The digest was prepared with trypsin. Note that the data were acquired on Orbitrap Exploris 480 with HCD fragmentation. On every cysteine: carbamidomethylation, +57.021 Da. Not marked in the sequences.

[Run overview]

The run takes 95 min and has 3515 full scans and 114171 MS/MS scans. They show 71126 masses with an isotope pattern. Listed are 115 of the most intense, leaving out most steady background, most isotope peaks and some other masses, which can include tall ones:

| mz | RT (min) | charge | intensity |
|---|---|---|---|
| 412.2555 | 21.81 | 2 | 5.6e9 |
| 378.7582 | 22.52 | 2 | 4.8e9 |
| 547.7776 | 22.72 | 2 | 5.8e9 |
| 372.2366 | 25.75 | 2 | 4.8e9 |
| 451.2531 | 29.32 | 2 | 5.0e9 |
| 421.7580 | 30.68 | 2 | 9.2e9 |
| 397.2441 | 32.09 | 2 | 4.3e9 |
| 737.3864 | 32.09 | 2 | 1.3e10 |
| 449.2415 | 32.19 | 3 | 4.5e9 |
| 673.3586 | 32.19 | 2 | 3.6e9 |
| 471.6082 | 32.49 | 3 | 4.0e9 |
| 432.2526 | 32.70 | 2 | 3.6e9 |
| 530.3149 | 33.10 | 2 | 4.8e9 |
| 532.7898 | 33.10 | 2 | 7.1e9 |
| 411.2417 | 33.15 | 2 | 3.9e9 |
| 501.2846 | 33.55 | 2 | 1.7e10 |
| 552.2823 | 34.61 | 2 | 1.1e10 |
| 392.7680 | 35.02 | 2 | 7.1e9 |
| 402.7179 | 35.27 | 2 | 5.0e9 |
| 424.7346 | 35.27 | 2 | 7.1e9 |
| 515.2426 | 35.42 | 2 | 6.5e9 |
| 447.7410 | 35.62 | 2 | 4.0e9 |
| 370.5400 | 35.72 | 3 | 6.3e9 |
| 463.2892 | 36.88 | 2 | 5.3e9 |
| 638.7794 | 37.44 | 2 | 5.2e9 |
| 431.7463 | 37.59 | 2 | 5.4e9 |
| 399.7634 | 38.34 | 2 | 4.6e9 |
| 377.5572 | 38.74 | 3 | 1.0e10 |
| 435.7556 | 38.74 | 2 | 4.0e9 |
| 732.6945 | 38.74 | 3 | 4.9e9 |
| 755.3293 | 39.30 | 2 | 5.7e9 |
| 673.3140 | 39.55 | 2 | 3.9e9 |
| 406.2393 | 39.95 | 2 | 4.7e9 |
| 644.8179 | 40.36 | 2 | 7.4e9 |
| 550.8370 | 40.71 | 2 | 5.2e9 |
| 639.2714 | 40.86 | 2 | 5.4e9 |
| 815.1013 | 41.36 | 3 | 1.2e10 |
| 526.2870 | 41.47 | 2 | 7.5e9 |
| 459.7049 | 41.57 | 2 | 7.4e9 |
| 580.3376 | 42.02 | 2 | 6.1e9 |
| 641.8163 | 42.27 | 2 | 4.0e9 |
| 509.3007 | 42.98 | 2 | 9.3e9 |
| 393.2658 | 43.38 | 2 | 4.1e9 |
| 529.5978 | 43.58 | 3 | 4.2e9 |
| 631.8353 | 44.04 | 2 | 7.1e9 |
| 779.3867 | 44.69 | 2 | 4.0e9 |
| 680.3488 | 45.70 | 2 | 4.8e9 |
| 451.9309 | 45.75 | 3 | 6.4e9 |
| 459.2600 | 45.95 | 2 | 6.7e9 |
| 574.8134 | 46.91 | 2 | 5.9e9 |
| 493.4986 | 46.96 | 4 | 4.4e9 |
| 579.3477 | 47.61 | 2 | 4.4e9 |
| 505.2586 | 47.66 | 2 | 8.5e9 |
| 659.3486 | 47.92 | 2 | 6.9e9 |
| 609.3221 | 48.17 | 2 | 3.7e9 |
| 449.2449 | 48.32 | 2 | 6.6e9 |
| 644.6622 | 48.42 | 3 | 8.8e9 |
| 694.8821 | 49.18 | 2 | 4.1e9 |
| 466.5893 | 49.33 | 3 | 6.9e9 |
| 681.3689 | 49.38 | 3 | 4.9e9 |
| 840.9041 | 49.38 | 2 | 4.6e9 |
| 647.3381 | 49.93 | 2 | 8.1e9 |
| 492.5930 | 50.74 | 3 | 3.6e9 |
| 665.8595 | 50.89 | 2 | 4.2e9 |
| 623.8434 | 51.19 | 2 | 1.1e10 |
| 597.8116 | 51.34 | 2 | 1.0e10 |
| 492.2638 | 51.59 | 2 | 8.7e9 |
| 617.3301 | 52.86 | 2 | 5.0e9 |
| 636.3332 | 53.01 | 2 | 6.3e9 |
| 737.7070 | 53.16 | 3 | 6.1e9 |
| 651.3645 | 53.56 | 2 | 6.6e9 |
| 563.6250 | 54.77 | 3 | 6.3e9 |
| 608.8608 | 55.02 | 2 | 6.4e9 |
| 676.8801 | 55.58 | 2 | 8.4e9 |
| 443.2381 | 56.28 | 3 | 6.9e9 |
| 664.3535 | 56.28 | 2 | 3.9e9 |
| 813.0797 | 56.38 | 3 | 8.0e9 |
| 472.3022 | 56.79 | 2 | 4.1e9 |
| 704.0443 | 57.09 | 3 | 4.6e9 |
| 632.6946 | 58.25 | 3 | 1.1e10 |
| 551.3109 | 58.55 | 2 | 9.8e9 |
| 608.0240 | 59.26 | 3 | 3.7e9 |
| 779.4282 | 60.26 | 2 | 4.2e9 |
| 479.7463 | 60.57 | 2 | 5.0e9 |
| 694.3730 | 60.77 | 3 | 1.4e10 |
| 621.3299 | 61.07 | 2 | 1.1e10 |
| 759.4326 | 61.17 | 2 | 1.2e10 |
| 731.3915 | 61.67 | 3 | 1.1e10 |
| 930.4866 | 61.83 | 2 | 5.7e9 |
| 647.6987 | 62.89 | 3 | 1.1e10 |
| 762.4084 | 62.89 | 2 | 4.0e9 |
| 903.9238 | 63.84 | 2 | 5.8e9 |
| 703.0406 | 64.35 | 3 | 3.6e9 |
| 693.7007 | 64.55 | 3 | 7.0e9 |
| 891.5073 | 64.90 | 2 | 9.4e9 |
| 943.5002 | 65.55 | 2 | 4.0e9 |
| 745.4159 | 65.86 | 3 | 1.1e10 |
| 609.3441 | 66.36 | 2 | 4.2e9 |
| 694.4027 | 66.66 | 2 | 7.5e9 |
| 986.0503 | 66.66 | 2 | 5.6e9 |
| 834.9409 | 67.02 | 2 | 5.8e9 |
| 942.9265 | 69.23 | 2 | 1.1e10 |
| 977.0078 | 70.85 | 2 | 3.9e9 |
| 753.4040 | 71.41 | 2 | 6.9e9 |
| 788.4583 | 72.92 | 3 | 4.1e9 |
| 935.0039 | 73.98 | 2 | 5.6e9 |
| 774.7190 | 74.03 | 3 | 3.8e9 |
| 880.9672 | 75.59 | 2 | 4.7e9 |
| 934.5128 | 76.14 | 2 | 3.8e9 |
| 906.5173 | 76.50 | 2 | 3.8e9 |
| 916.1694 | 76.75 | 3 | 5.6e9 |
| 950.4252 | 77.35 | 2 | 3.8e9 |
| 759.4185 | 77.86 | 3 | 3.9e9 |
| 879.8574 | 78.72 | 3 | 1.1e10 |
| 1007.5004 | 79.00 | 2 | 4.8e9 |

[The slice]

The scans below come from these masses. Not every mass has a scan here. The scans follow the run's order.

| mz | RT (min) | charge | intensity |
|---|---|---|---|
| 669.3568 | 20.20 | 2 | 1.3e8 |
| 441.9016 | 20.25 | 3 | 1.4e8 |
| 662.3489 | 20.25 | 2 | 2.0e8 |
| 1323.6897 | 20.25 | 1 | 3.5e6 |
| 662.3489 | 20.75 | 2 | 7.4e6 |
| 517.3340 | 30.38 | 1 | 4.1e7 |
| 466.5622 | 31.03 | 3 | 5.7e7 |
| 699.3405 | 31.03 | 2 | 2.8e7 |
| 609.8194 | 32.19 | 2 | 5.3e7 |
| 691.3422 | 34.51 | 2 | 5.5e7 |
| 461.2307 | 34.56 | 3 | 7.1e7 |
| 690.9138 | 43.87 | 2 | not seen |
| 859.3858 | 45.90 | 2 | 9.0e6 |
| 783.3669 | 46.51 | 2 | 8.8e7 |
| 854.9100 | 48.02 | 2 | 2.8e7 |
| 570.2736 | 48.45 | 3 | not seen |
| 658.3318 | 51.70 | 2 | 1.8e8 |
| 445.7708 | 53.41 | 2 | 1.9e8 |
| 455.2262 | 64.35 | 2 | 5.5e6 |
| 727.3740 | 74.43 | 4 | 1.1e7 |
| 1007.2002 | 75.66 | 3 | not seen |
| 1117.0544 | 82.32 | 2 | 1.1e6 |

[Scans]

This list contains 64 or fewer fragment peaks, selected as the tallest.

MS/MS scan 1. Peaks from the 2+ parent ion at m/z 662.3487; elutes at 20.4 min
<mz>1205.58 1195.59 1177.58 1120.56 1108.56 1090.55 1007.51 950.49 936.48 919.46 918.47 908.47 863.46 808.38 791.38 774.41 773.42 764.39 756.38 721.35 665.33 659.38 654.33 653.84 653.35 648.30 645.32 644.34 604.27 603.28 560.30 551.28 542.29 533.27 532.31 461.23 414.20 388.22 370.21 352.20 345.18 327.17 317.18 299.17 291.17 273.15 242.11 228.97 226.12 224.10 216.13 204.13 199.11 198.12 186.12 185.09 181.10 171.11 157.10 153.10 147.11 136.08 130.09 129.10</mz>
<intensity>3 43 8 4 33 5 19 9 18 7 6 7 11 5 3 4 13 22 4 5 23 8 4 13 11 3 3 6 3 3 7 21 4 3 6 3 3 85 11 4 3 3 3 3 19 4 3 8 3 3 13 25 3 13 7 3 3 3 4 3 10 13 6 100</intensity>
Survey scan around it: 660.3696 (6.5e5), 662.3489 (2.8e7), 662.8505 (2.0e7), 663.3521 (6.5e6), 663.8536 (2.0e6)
Labelled peaks: y1-H2O+ at 129.10; y1-NH3+ at 130.09; Y immonium at 136.08; y1+ at 147.11; internal-PS-CO at 157.10; internal-PS at 185.09; y2-H2O+ at 186.12; b2-H2O+ at 198.12; b2-NH3+ at 199.11; y2+ at 204.13; b2+ at 216.13; internal-PSG-H2O at 224.10; internal-PSG at 242.11; y3-H2O+ at 273.15; y3+ at 291.17; b3-H2O+ at 299.17; b3+ at 317.18; internal-TGSV at 345.18; y4-H2O+ at 370.21; y4+ at 388.22; b5+ at 461.23; a6+ at 532.31; y5-H2O+ at 533.27; b6-H2O+ at 542.29; y5+ at 551.28; b6+ at 560.30; y6-NH3+ at 648.30; prec-H2O++ at 653.35; prec-H2O++ iso1 at 653.84; b7+ at 659.38; y6+ at 665.33; b8-NH3+ at 756.38; y7+ at 764.39; b8+ at 773.42; y8+ at 863.46; b9-H2O+ at 918.47; b9-NH3+ at 919.46; b9+ at 936.48; y9+ at 950.49; y10+ at 1007.51; y11-H2O+ at 1090.55; y11+ at 1108.56; b11+ at 1120.56; b12+ at 1177.58; y12+ at 1195.59
Call: KSTGSVVNYPSGK (prob. 99%)

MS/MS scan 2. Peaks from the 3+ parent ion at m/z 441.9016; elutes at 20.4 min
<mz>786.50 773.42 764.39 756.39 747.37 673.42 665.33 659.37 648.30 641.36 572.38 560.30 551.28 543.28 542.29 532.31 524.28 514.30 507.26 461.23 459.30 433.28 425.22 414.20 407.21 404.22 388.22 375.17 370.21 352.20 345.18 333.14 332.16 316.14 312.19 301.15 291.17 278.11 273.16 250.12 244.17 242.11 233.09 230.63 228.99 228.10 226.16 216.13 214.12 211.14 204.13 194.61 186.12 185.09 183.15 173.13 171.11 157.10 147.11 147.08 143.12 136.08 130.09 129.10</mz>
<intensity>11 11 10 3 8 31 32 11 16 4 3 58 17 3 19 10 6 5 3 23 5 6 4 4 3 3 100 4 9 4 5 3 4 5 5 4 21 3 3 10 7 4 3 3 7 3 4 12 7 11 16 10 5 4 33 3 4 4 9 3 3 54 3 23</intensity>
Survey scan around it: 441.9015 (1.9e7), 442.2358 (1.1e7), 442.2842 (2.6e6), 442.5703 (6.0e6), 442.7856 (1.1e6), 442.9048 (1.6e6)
Same neutral mass as scan 1, in a different charge state and at about the same time. Recurring here: scan 1's b8+, y1+, y2+, y3+, y4+, y5+, y6+ and y7+.
Labelled peaks: y1-H2O+ at 129.10; y1-NH3+ at 130.09; Y immonium at 136.08; y1+ at 147.11; internal-PS-CO at 157.10; internal-PS at 185.09; y2-H2O+ at 186.12; y4++ at 194.61; y2+ at 204.13; internal-VN at 214.12; b2+ at 216.13; internal-PSG at 242.11; internal-NY-CO at 250.12; y3-H2O+ at 273.16; internal-NY at 278.11; y3+ at 291.17; internal-STGS at 333.14; internal-TGSV at 345.18; y4-H2O+ at 370.21; internal-NYP at 375.17; y4+ at 388.22; b5+ at 461.23; a6+ at 532.31; b6-H2O+ at 542.29; y5+ at 551.28; b6+ at 560.30; b7-H2O+ at 641.36; y6-NH3+ at 648.30; b7+ at 659.37; y6+ at 665.33; y7-NH3+ at 747.37; b8-NH3+ at 756.39; y7+ at 764.39; b8+ at 773.42
Call: KSTGSVVNYPSGK (prob. 99%)

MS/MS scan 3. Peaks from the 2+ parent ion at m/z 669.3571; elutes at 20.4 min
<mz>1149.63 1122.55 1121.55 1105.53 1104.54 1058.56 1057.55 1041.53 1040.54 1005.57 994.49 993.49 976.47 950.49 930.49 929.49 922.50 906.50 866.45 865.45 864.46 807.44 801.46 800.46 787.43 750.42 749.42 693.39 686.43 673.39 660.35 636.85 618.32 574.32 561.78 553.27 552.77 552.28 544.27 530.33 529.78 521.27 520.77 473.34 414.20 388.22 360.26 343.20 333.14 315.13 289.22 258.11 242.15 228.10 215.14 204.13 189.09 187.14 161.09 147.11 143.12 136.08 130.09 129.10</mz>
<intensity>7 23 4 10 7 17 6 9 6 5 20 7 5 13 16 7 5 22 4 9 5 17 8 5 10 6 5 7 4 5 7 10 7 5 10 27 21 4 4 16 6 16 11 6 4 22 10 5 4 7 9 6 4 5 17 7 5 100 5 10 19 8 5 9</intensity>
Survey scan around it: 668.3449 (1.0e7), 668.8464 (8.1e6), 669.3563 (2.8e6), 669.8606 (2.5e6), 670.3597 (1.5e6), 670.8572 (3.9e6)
Labelled peaks: y1-H2O+ at 129.10; y1-NH3+ at 130.09; Y immonium at 136.08; y1+ at 147.11; y2+ at 204.13; b4+ at 388.22; b6+ at 574.32; prec-H2O++ at 660.35; b7+ at 673.39; b8+ at 787.43; a9+ at 922.50; b9+ at 950.49
Call: K(me)STGSVVNYPSGK (prob. 40%)

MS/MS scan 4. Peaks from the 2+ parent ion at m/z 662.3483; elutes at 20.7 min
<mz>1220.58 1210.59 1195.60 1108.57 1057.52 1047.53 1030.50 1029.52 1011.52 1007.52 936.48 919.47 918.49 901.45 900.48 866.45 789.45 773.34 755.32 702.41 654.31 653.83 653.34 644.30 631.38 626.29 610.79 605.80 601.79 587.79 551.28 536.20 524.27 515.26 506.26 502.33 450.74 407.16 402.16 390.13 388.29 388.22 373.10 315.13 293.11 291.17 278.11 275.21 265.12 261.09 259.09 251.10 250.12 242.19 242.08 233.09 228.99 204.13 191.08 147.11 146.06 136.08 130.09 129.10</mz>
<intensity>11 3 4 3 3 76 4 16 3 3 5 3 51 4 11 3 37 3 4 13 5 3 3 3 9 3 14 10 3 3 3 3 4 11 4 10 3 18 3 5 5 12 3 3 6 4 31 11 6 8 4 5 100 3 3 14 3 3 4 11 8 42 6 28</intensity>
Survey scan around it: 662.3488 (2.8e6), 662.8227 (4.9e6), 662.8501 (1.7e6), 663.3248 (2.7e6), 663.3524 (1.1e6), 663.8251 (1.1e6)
Same precursor as scan 1 and at about the same time. Shared peaks include scan 1's y1+, y2+, y3+, y4+, y5+, y10+, y11+ and y12+.
Labelled peaks: y1-H2O+ at 129.10; y1-NH3+ at 130.09; Y immonium at 136.08; y1+ at 147.11; y2+ at 204.13; y3+ at 291.17; y4+ at 388.22; y5+ at 551.28; prec-H2O++ at 653.34; prec-NH3++ at 653.83; b9+ at 936.48; y10+ at 1007.52; y11+ at 1108.57; y12+ at 1195.60
Call: KSTGSVVNYPSGK (prob. 99%)

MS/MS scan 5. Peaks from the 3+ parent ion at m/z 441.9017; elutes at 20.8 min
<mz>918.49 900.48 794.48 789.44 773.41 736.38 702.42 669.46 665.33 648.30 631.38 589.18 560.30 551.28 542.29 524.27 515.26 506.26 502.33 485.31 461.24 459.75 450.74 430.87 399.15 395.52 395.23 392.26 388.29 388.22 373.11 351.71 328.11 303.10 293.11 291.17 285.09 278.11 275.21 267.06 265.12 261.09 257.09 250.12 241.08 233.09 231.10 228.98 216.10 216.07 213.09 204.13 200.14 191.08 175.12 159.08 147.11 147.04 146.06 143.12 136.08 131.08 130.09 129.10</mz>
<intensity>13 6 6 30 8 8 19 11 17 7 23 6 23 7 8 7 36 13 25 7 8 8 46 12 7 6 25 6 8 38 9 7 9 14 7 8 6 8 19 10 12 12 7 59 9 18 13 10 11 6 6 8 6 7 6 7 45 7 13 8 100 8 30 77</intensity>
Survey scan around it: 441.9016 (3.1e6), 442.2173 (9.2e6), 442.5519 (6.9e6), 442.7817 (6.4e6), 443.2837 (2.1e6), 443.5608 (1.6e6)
The same precursor as scan 2 and at about the same time. Recurring here: scan 2's b6+, b8+, y1+, y2+, y3+, y4+, y5+ and y6+.
Labelled peaks: y1-H2O+ at 129.10; y1-NH3+ at 130.09; Y immonium at 136.08; y1+ at 147.11; y2+ at 204.13; y3+ at 291.17; y4+ at 388.22; b5+ at 461.24; b6-H2O+ at 542.29; y5+ at 551.28; b6+ at 560.30; y6-NH3+ at 648.30; y6+ at 665.33; b8+ at 773.41
Call: KSTGSVVNYPSGK (prob. 99%)

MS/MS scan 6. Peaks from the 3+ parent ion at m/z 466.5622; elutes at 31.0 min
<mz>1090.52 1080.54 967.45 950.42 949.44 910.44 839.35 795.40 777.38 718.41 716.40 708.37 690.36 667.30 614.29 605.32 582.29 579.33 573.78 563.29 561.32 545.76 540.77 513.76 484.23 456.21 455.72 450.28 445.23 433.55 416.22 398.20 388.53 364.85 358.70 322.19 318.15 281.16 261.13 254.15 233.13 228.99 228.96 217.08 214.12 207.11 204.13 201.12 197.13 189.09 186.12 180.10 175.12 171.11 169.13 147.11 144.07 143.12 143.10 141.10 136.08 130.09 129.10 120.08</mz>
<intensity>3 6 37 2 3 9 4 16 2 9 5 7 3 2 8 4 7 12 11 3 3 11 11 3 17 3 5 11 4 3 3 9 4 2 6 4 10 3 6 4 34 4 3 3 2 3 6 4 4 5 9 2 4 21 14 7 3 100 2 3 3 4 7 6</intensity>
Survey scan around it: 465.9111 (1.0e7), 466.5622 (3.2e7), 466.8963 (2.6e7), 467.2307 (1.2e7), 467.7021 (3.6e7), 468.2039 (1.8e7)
Labelled peaks: F immonium at 120.08; y1-H2O+ at 129.10; y1-NH3+ at 130.09; a2+ at 143.12; y1+ at 147.11; b2+ at 171.11; internal-SE-CO at 189.09; internal-SE at 217.08; internal-IM(ox)-CO at 233.13; b3-CH4SO+ at 254.15; internal-IM(ox) at 261.13; y4-H2O++ at 281.16; b3+ at 318.15; y6++ at 398.20; prec-CH4SO+++ at 445.23; y3+ at 450.28; y7++ at 455.72; y8++ at 484.23; y9++ at 540.77; y4-H2O+ at 561.32; y4+ at 579.33; y10-CH4SO++ at 582.29; y10++ at 614.29; y5-H2O+ at 690.36; y5+ at 708.37; y6-H2O+ at 777.38; y6+ at 795.40; y7+ at 910.44; y8-H2O+ at 949.44; y8-NH3+ at 950.42; y8+ at 967.45; y9+ at 1080.54
Call: GIM(ox)LGDSEEFRK (prob. 99%)

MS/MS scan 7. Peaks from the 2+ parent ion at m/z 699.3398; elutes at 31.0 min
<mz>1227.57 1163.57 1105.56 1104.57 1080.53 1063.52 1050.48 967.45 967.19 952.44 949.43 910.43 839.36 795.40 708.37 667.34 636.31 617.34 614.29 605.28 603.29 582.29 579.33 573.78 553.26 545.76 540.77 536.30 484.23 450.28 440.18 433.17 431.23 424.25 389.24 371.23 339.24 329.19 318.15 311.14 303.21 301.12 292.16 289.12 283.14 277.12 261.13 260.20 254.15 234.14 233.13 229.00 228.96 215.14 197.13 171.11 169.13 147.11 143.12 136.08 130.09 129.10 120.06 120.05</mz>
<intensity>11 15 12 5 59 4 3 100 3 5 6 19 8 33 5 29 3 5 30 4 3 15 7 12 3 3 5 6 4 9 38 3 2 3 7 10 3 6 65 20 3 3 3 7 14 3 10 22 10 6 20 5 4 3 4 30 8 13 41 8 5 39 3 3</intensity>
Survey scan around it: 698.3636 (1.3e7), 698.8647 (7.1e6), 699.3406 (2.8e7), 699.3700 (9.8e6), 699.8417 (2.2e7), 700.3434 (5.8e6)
Same neutral mass as scan 6, in a different charge state and at about the same time. The peaks in common include scan 6's y5+, y6+, y7+, y8+, y8++, y9+, y9++ and y10++.
Labelled peaks: y1-H2O+ at 129.10; y1-NH3+ at 130.09; a2+ at 143.12; y1+ at 147.11; b2+ at 171.11; internal-IM(ox)-CO at 233.13; b3-CH4SO+ at 254.15; internal-IM(ox) at 261.13; internal-EF at 277.12; y2+ at 303.21; b3+ at 318.15; b5-CH4SO+ at 424.25; b4+ at 431.23; internal-M(ox)LGD at 433.17; y3+ at 450.28; y8++ at 484.23; y9++ at 540.77; y4+ at 579.33; y10-CH4SO++ at 582.29; y10-H2O++ at 605.28; y10++ at 614.29; prec-CH4SO++ at 667.34; y5+ at 708.37; y6+ at 795.40; y7+ at 910.43; y8+ at 967.45; y9+ at 1080.53; y10-CH4SO+ at 1163.57; y10+ at 1227.57
Call: GIM(ox)LGDSEEFRK (prob. 99%)

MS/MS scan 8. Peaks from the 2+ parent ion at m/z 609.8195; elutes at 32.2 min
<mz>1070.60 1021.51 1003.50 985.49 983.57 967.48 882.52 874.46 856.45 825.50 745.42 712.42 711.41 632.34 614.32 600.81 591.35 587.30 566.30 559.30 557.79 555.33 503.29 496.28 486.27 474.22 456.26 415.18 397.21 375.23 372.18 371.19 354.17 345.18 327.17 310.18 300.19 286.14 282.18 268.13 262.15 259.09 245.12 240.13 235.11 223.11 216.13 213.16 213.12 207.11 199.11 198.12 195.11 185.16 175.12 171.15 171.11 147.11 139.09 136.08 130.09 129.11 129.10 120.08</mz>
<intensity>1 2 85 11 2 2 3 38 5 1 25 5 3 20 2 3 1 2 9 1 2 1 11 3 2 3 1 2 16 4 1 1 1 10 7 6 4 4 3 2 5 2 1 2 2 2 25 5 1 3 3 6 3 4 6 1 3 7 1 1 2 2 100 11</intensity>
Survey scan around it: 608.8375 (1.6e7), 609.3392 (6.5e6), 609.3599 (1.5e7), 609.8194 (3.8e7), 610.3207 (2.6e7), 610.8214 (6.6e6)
Labelled peaks: y1+ at 175.12; b2-H2O+ at 198.12; b2-NH3+ at 199.11; b2+ at 216.13; y2-NH3+ at 245.12; internal-EE at 259.09; y2+ at 262.15; b3-H2O+ at 327.17; b3+ at 345.18; internal-EEL-H2O at 354.17; internal-LEQ at 371.19; internal-EEL at 372.18; y3+ at 375.23; b4+ at 474.22; y4-NH3+ at 486.27; y4+ at 503.29; y9-NH3++ at 557.79; a5+ at 559.30; y9++ at 566.30; b5+ at 587.30; prec-H2O++ at 600.81; y5-H2O+ at 614.32; y5+ at 632.34; y6+ at 745.42; y7-H2O+ at 856.45; y7+ at 874.46; y8-H2O+ at 985.49; y8+ at 1003.50
Call: SKEELEQLSR (prob. 99%)

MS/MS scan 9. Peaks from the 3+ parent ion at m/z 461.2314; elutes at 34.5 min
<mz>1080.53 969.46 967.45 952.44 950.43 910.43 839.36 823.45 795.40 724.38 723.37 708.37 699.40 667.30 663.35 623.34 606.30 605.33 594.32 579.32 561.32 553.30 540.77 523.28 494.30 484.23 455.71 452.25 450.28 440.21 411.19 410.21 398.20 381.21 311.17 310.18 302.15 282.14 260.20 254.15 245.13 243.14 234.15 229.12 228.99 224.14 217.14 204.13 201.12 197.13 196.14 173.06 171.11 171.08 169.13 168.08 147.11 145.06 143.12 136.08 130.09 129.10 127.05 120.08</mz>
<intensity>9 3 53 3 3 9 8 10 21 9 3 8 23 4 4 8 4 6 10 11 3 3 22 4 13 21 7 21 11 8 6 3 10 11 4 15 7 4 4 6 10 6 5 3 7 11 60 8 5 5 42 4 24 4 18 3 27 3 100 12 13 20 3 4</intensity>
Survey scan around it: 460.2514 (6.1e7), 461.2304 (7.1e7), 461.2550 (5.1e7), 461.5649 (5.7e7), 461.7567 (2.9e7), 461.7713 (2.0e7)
Against scan 6, the neutral mass is about 15.99 Da lighter. Shared peaks include scan 6's y6+, y6++, y7+, y7++, y8+, y8++, y9+ and y9++. Moved by the same mass, divided by the ion's charge: scan 6's b3+ to 302.15, y10++ to 606.30.
Labelled peaks: F immonium at 120.08; y1-H2O+ at 129.10; y1-NH3+ at 130.09; a2+ at 143.12; internal-GD-CO at 145.06; y1+ at 147.11; b2+ at 171.11; internal-GD at 173.06; internal-IM-CO at 217.14; internal-IM at 245.13; b3+ at 302.15; y6++ at 398.20; y3+ at 450.28; y7++ at 455.71; y8++ at 484.23; y9++ at 540.77; y4-H2O+ at 561.32; y4+ at 579.32; y10++ at 606.30; y5+ at 708.37; y6+ at 795.40; y7+ at 910.43; y8-NH3+ at 950.43; y8+ at 967.45; y9+ at 1080.53
Call: GIMLGDSEEFRK (prob. 99%)

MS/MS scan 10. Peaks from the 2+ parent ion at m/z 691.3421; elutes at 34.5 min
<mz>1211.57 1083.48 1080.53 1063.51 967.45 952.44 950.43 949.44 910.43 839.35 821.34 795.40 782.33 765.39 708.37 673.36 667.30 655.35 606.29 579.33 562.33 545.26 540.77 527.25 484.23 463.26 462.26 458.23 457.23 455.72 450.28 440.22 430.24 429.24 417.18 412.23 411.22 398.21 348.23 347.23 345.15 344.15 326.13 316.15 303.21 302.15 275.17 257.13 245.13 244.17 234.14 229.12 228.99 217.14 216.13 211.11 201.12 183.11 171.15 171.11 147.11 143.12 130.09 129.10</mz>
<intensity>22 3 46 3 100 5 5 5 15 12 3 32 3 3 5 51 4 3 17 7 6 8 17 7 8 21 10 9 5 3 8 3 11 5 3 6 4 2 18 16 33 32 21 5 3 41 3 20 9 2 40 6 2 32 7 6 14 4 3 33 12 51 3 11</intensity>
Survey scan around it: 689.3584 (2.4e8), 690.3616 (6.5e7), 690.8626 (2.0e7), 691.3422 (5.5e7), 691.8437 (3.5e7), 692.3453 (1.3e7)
The same neutral mass as scan 9, at another charge and at about the same time. The peaks in common include that scan's y6++, y7+, y7++, y8+, y8++, y9+, y9++ and y10++.
Labelled peaks: y1-H2O+ at 129.10; y1-NH3+ at 130.09; a2+ at 143.12; y1+ at 147.11; b2+ at 171.11; internal-IM-CO at 217.14; internal-IM at 245.13; b3+ at 302.15; y6++ at 398.21; internal-MLGD at 417.18; y3+ at 450.28; y7++ at 455.72; y8++ at 484.23; y9++ at 540.77; y4+ at 579.33; y10++ at 606.29; y5+ at 708.37; y6+ at 795.40; y7+ at 910.43; y8-H2O+ at 949.44; y8+ at 967.45; y9-NH3+ at 1063.51; y9+ at 1080.53; y10+ at 1211.57
Call: GIMLGDSEEFRK (prob. 99%)

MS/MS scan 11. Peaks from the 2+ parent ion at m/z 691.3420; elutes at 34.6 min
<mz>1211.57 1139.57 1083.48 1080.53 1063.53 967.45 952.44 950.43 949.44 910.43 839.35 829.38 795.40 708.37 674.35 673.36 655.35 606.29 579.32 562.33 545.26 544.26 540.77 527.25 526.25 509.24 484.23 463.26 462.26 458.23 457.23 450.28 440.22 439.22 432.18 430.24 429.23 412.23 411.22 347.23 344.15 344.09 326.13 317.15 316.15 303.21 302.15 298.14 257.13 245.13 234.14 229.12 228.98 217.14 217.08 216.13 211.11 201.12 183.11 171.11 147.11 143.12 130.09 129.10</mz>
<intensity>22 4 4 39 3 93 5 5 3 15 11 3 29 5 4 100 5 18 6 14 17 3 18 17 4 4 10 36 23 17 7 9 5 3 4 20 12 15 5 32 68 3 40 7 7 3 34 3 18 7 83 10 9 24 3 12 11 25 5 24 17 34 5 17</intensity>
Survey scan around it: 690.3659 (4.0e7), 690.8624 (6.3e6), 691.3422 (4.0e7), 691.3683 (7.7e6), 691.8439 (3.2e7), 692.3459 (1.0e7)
The same precursor as scan 10 and at about the same time. Recurring here: scan 10's y6+, y7+, y8+, y8++, y9+, y9++, y10+ and y10++.
Labelled peaks: y1-H2O+ at 129.10; y1-NH3+ at 130.09; a2+ at 143.12; y1+ at 147.11; b2+ at 171.11; b3+ at 302.15; y2+ at 303.21; y3+ at 450.28; y8++ at 484.23; y9++ at 540.77; y4+ at 579.32; y10++ at 606.29; y5+ at 708.37; y6+ at 795.40; y7+ at 910.43; y8-H2O+ at 949.44; y8-NH3+ at 950.43; y8+ at 967.45; y9+ at 1080.53; y10+ at 1211.57
Call: GIMLGDSEEFRK (prob. 99%)

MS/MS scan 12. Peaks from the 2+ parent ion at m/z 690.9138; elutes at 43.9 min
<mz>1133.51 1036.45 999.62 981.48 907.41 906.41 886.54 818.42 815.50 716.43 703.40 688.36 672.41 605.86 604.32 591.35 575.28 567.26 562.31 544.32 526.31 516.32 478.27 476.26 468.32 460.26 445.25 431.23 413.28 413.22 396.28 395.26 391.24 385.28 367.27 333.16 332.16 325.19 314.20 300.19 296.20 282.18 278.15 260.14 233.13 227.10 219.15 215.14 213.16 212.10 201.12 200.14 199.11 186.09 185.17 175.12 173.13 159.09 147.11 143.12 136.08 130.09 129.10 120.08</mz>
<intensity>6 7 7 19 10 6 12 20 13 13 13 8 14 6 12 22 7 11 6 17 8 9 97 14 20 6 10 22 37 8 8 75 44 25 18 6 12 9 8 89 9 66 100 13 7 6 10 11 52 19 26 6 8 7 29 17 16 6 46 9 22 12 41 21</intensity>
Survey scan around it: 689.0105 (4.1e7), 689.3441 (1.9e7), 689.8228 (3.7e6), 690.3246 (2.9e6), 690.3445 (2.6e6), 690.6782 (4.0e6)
Labelled peaks: y1-H2O+ at 129.10; y1-NH3+ at 130.09; a2+ at 143.12; y1+ at 147.11; b5-NH3+ at 478.27; y12++ at 605.86; y7+ at 716.43; y8+ at 815.50; y9+ at 886.54; y10+ at 999.62
Call: VAPNLAVGNTVVVK (prob. 90%)

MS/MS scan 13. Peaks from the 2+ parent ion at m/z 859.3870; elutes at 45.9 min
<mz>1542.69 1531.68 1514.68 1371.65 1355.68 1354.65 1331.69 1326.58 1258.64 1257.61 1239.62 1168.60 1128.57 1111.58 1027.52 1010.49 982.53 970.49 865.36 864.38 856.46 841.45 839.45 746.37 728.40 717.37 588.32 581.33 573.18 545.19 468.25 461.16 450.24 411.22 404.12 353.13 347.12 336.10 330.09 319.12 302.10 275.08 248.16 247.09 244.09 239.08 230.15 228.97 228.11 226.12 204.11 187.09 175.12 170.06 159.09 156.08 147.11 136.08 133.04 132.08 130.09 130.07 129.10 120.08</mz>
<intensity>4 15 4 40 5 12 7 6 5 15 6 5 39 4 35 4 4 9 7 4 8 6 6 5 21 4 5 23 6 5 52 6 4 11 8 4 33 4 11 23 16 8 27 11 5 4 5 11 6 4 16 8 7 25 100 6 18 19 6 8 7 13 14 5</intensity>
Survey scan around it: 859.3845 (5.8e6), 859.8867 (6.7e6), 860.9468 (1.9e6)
Labelled peaks: F immonium at 120.08; y1-H2O+ at 129.10; y1-NH3+ at 130.09; C(cam) immonium at 133.04; Y immonium at 136.08; y1+ at 147.11; W immonium at 159.09; y2-H2O+ at 230.15; internal-NE at 244.09; y2+ at 248.16; internal-CN at 275.08; a2+ at 319.12; b2+ at 347.12; internal-CNE at 404.12; y3+ at 411.22; y4-H2O+ at 450.24; b3+ at 461.16; y4+ at 468.25; b4-NH3+ at 573.18; y5+ at 581.33; y6+ at 728.40; y7+ at 856.46; y8+ at 970.49; y9-NH3+ at 1010.49; y9+ at 1027.52; y10+ at 1128.57; y11+ at 1257.61; y12+ at 1371.65; y13+ at 1531.68
Call: WCNETGNQFLGYTK (prob. 99%)

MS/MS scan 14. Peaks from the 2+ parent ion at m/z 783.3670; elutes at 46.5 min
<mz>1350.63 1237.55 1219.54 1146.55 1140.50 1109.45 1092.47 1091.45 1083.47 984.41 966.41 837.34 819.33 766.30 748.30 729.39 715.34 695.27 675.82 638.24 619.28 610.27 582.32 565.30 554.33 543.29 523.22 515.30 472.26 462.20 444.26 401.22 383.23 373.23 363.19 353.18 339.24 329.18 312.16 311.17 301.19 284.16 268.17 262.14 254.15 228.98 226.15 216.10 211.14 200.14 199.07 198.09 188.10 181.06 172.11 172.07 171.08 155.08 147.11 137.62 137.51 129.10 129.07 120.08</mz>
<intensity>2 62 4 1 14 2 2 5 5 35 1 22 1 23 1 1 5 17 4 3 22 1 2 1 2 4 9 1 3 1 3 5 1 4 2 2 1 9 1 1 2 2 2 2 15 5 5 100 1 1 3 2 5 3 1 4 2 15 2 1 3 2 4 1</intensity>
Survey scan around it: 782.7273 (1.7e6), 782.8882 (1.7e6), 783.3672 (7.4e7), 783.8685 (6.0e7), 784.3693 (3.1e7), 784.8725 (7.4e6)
Labelled peaks: F immonium at 120.08; internal-AG at 129.07; y1-H2O+ at 129.10; y1+ at 147.11; internal-PG at 155.08; a2+ at 188.10; b2-H2O+ at 198.09; b2-NH3+ at 199.07; internal-LP at 211.14; b2+ at 216.10; internal-PGV at 254.15; y2+ at 262.14; internal-LPG at 268.17; a3+ at 301.19; b3-H2O+ at 311.17; b3-NH3+ at 312.16; b3+ at 329.18; y3+ at 363.19; internal-PGVF at 401.22; internal-PGVFA at 472.26; y4+ at 523.22; internal-PGVFAA at 543.29; b6-NH3+ at 565.30; b6+ at 582.32; y12-H2O++ at 610.27; y12++ at 619.28; y5+ at 638.24; y13++ at 675.82; y6+ at 695.27; b7+ at 729.39; y7-H2O+ at 748.30; y7+ at 766.30; y8-H2O+ at 819.33; y8+ at 837.34; y9-H2O+ at 966.41; y9+ at 984.41; y10+ at 1083.47; y11+ at 1140.50; y12-H2O+ at 1219.54; y12+ at 1237.55; y13+ at 1350.63
Call: TNLPGVFAAGDCTN(deam)K (prob. 99%)

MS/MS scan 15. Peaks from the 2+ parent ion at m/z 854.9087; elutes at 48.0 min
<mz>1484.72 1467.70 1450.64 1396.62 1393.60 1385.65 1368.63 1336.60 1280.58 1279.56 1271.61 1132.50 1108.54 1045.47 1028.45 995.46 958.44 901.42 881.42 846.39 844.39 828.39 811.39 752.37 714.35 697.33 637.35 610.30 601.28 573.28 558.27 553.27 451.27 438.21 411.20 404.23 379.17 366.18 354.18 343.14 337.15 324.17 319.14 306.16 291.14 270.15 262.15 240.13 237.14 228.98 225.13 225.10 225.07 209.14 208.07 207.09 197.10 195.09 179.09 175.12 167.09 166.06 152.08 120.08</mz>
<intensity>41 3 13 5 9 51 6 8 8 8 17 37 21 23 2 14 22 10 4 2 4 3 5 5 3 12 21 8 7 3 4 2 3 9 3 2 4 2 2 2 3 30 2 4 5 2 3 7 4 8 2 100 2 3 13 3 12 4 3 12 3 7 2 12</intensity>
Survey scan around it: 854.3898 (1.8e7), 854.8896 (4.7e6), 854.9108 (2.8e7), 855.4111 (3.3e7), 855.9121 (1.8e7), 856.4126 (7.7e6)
Labelled peaks: y1+ at 175.12; a2+ at 197.10; b2-H2O+ at 207.09; internal-HV-CO at 209.14; b2+ at 225.10; internal-HV at 237.14; b3-H2O+ at 306.16; b3+ at 324.17; b4+ at 438.21; y3+ at 451.27; a5+ at 573.28; b5+ at 601.28; y4+ at 637.35; b6-NH3+ at 697.33; b6+ at 714.35; y5+ at 752.37; y12++ at 811.39; prec-NH3++ at 846.39; y6+ at 881.42; y7+ at 995.46; y8+ at 1108.54; y9+ at 1271.61; y10-NH3+ at 1368.63; y10+ at 1385.65; y11-NH3+ at 1467.70; y11+ at 1484.72
Call: SHVNYLNEDWYLR (prob. 99%)
Looks chimeric with: GSLGGGFSSGGFSGGSFSR (2+), giving y2+ at 262.15; y5+ at 553.27; y6+ at 610.30; y8+ at 844.39; y9+ at 901.42; y10+ at 958.44; y11+ at 1045.47; y12+ at 1132.50; y14+ at 1336.60; y16+ at 1450.64

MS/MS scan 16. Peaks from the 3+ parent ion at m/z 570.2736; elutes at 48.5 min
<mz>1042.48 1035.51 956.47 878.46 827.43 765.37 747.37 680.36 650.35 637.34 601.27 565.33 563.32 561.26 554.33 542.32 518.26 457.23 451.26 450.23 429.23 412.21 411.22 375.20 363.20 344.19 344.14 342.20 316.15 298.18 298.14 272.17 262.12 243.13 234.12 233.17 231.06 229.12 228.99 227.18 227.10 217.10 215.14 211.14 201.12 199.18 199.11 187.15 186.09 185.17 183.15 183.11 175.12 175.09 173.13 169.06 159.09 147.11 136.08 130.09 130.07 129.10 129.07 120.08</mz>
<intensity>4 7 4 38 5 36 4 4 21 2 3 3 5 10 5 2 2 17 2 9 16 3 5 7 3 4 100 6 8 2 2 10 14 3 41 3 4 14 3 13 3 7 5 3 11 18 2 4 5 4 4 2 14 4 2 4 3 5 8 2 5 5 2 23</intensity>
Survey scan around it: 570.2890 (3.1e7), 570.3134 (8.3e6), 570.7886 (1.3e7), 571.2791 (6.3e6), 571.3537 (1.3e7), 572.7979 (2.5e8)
The same neutral mass as scan 15, in a different charge state and at about the same time. Shared peaks include that scan's b5+, y1+, y3+ and y4+.
Labelled peaks: Y immonium at 136.08; W immonium at 159.09; y1+ at 175.12; y3+ at 451.26; b5+ at 601.27; y4+ at 637.34
Call: SHVNYLNEDWYLR (prob. 90%)

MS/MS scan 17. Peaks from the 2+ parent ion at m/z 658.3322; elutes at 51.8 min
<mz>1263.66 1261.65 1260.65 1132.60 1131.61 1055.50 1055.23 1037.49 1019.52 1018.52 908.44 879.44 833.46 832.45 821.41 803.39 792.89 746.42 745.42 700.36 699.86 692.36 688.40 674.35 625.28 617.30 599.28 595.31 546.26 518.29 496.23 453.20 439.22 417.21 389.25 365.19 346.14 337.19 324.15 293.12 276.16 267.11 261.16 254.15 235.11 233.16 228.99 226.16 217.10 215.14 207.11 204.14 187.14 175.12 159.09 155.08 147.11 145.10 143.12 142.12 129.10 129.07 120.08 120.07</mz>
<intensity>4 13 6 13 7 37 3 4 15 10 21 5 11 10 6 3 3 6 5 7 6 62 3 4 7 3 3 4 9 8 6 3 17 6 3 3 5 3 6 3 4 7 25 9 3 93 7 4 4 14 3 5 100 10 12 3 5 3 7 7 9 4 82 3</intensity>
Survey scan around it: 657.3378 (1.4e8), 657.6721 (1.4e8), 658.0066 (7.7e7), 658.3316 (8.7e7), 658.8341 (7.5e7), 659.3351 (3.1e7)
Labelled peaks: no ion series assigned
Call: unknown

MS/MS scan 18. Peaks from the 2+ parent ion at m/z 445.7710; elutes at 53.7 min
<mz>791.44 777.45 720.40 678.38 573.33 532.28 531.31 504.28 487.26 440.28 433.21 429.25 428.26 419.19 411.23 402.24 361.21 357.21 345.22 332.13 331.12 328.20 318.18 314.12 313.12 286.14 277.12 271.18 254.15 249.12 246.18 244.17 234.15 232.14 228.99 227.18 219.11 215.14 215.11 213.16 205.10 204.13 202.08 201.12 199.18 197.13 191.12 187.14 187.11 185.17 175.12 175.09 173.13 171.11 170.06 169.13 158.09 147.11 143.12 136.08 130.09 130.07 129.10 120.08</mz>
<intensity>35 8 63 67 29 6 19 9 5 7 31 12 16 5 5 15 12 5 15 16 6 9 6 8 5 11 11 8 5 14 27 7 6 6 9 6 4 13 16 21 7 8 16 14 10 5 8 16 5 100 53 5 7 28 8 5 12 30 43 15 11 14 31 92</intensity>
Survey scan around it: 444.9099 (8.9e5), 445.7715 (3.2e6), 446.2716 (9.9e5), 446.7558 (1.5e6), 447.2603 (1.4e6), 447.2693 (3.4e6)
Labelled peaks: F immonium at 120.08; y1-H2O+ at 129.10; y1-NH3+ at 130.09; y1+ at 147.11; a2+ at 185.17; b2+ at 213.16; y2+ at 246.18; internal-GLD at 286.14; internal-FGL at 318.18; y3+ at 361.21; internal-FGLD at 433.21; y5+ at 531.31; y6+ at 678.38; y7+ at 777.45
Call: LVFGLDVK (prob. 99%)

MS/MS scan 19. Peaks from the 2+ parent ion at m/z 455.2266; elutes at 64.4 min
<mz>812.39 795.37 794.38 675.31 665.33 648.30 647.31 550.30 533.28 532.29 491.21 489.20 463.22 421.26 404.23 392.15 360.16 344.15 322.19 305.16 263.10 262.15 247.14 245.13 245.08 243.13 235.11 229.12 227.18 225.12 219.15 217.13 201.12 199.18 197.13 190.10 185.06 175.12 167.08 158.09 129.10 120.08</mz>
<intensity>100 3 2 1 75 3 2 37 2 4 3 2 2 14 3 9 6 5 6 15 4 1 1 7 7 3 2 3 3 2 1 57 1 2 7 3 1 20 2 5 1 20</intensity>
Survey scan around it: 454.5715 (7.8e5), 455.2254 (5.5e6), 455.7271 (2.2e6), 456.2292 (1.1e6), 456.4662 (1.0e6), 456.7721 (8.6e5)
Labelled peaks: F immonium at 120.08; y1-NH3+ at 158.09; y1+ at 175.12; internal-EV-CO at 201.12; a2+ at 217.13; internal-VF-CO at 219.15; internal-EV at 229.12; internal-FD-CO at 235.11; internal-DE at 245.08; b2+ at 245.13; internal-VF at 247.14; internal-FD at 263.10; y2-NH3+ at 305.16; y2+ at 322.19; internal-DEV at 344.15; b3+ at 360.16; internal-FDE at 392.15; y3-NH3+ at 404.23; y3+ at 421.26; b4+ at 489.20; internal-FDEV at 491.21; y4-H2O+ at 532.29; y4+ at 550.30; y5-H2O+ at 647.31; y5-NH3+ at 648.30; y5+ at 665.33; y6-H2O+ at 794.38; y6-NH3+ at 795.37; y6+ at 812.39
Call: PFDEVFR (prob. 99%)

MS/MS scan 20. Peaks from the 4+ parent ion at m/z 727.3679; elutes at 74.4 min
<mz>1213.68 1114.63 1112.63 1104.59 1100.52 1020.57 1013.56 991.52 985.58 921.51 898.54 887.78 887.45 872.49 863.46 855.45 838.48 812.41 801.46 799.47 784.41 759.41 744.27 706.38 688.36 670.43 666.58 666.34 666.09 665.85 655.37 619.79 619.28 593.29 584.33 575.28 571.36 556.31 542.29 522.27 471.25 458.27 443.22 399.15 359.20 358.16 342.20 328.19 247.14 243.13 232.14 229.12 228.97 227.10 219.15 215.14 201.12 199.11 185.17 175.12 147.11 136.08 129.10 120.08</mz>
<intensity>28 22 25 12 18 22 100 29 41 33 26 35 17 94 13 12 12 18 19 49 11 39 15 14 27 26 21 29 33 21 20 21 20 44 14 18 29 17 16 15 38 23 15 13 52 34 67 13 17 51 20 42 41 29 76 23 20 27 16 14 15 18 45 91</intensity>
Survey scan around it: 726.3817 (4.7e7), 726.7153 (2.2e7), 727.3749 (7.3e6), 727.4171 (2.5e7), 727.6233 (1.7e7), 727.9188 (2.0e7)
Labelled peaks: F immonium at 120.08; y1-H2O+ at 129.10; Y immonium at 136.08; y1+ at 147.11; a2+ at 219.15; b2+ at 247.14; internal-ELV at 342.20; internal-DLE at 358.16; internal-PEGD at 399.15; y5-H2O+ at 575.28; y5+ at 593.29; y6-H2O+ at 688.36; y6+ at 706.38; y24+++ at 887.45; y24+++ iso1 at 887.78; y8+ at 921.51; y9+ at 1020.57
Call: VFPEGDETDLEKVANELVSKLPEGYK (prob. 60%)

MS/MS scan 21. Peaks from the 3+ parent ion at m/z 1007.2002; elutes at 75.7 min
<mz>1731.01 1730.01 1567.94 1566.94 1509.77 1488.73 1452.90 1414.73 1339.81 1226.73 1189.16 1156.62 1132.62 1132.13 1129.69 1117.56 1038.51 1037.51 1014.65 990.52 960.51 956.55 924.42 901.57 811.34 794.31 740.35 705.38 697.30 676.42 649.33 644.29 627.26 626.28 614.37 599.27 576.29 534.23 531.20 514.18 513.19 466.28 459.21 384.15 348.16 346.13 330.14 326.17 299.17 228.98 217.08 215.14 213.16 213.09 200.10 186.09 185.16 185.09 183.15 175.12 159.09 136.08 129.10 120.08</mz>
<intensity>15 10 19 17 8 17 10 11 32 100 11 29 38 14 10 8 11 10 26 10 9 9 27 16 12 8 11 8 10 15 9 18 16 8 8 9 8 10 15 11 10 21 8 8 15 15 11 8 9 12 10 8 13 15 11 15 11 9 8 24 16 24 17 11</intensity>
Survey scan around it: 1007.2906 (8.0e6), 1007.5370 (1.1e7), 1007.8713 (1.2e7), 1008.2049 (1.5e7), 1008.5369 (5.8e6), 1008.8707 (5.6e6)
Labelled peaks: Y immonium at 136.08; W immonium at 159.09; y1+ at 175.12; internal-PS at 185.09; b2+ at 186.09; internal-PD at 213.09; internal-SE at 217.08; internal-IPD at 326.17; internal-SEE at 346.13; internal-PSY at 348.16; b4-H2O+ at 384.15; y4+ at 466.28; b5-H2O+ at 513.19; b5-NH3+ at 514.18; b5+ at 531.20; b6-H2O+ at 626.28; b6-NH3+ at 627.26; b6+ at 644.29; y6+ at 676.42; internal-PSYWY at 697.30; b7-NH3+ at 740.35; y8+ at 901.57; b9-NH3+ at 924.42; y9+ at 1014.65; y10+ at 1129.69; y19++ at 1132.13; y19++ iso1 at 1132.62; y11+ at 1226.73; y12+ at 1339.81; b25-NH3++ at 1414.73; y13+ at 1452.90; y14+ at 1566.94; y14+ iso1 at 1567.94; y15+ at 1730.01; y15+ iso1 at 1731.01
Call: ANSEEIIPSYWYNIIPDLPKPLPPPR (prob. 99%)

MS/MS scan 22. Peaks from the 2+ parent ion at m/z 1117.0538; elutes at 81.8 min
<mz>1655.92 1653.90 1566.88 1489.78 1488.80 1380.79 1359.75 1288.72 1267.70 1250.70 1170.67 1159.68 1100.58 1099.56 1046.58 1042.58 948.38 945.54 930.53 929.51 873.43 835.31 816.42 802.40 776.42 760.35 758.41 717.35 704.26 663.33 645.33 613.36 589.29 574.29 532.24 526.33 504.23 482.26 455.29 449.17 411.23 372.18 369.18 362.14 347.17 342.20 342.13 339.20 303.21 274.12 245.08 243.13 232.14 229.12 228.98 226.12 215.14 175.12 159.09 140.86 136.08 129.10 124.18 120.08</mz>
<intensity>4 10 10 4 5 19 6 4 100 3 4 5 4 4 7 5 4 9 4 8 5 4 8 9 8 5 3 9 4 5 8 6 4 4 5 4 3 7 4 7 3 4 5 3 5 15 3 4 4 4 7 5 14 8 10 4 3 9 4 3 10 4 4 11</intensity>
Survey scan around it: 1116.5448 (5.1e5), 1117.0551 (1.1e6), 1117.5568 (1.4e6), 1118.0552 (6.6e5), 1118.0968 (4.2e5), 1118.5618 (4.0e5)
Labelled peaks: F immonium at 120.08; W immonium at 159.09; y1+ at 175.12; internal-PQ at 226.12; y2+ at 232.14; b2+ at 245.08; internal-SW at 274.12; internal-LPQ at 339.20; y3+ at 347.17; b4+ at 449.17; y5+ at 589.29; y6+ at 717.35; y7+ at 816.42; b7-H2O+ at 835.31; y8+ at 929.51; b8-H2O+ at 948.38; y9+ at 1042.58; y11+ at 1267.70; y12+ at 1380.79; y13+ at 1566.88; y14+ at 1653.90
Call: DEFGMSWLPQLLVQLEDGR (prob. 99%)
Looks chimeric with: ELEFNLEAEITPDFQLVVK (2+), giving b2+ at 243.13; b3+ at 372.18; y8+ at 945.54; y9+ at 1046.58; y10+ at 1159.68; y11+ at 1288.72; y12+ at 1359.75; y13+ at 1488.80

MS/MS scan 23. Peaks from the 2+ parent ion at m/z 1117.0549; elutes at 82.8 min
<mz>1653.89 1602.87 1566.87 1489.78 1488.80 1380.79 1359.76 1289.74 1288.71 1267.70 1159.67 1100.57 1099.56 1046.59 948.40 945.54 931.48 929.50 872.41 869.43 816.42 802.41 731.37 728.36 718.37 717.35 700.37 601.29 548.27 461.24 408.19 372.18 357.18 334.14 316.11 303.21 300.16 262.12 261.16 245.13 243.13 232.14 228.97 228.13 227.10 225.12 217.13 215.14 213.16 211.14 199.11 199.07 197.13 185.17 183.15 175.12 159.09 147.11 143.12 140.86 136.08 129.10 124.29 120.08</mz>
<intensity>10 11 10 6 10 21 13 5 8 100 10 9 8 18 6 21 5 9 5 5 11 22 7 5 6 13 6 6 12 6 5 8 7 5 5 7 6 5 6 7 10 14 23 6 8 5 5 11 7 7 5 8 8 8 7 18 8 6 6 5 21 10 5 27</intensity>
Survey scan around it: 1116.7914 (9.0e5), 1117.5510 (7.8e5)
The same precursor as scan 22. Shared peaks include scan 22's y2+, y6+, y7+, y8+, y11+, y12+, y13+ and y14+.
Labelled peaks: F immonium at 120.08; W immonium at 159.09; y1+ at 175.12; y2+ at 232.14; internal-EFG at 334.14; y6+ at 717.35; y7+ at 816.42; y8+ at 929.50; b8-H2O+ at 948.40; y11+ at 1267.70; y12+ at 1380.79; y13+ at 1566.87; y14+ at 1653.89
Call: DEFGMSWLPQLLVQLEDGR (prob. 99%)
Looks chimeric with: ELEFNLEAEITPDFQLVVK (2+), giving y1+ at 147.11; b2+ at 243.13; b3+ at 372.18; y8+ at 945.54; y9+ at 1046.59; y10+ at 1159.67; y11+ at 1288.71; y12+ at 1359.76; y13+ at 1488.80

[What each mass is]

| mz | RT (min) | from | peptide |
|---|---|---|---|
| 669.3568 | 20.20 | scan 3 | K(me)STGSVVNYPSGK (only a guess) |
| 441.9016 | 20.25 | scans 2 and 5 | KSTGSVVNYPSGK |
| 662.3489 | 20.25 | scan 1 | KSTGSVVNYPSGK |
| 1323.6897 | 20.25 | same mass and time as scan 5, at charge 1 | KSTGSVVNYPSGK |
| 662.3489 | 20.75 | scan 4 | KSTGSVVNYPSGK |
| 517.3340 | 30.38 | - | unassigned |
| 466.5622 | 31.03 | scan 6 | GIM(ox)LGDSEEFRK |
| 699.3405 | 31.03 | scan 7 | GIM(ox)LGDSEEFRK |
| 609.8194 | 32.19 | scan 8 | SKEELEQLSR |
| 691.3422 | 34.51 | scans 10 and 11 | GIMLGDSEEFRK |
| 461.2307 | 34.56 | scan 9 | GIMLGDSEEFRK |
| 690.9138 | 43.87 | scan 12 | VAPNLAVGNTVVVK |
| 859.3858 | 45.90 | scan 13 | WCNETGNQFLGYTK |
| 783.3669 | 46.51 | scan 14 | TNLPGVFAAGDCTN(deam)K |
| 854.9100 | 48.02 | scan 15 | SHVNYLNEDWYLR |
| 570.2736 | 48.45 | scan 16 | SHVNYLNEDWYLR |
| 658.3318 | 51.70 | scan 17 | unassigned |
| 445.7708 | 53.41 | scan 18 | LVFGLDVK |
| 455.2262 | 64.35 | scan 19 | PFDEVFR |
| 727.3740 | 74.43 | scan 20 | VFPEGDETDLEKVANELVSKLPEGYK (uncertain) |
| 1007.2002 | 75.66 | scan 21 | ANSEEIIPSYWYNIIPDLPKPLPPPR |
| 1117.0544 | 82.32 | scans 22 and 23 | DEFGMSWLPQLLVQLEDGR |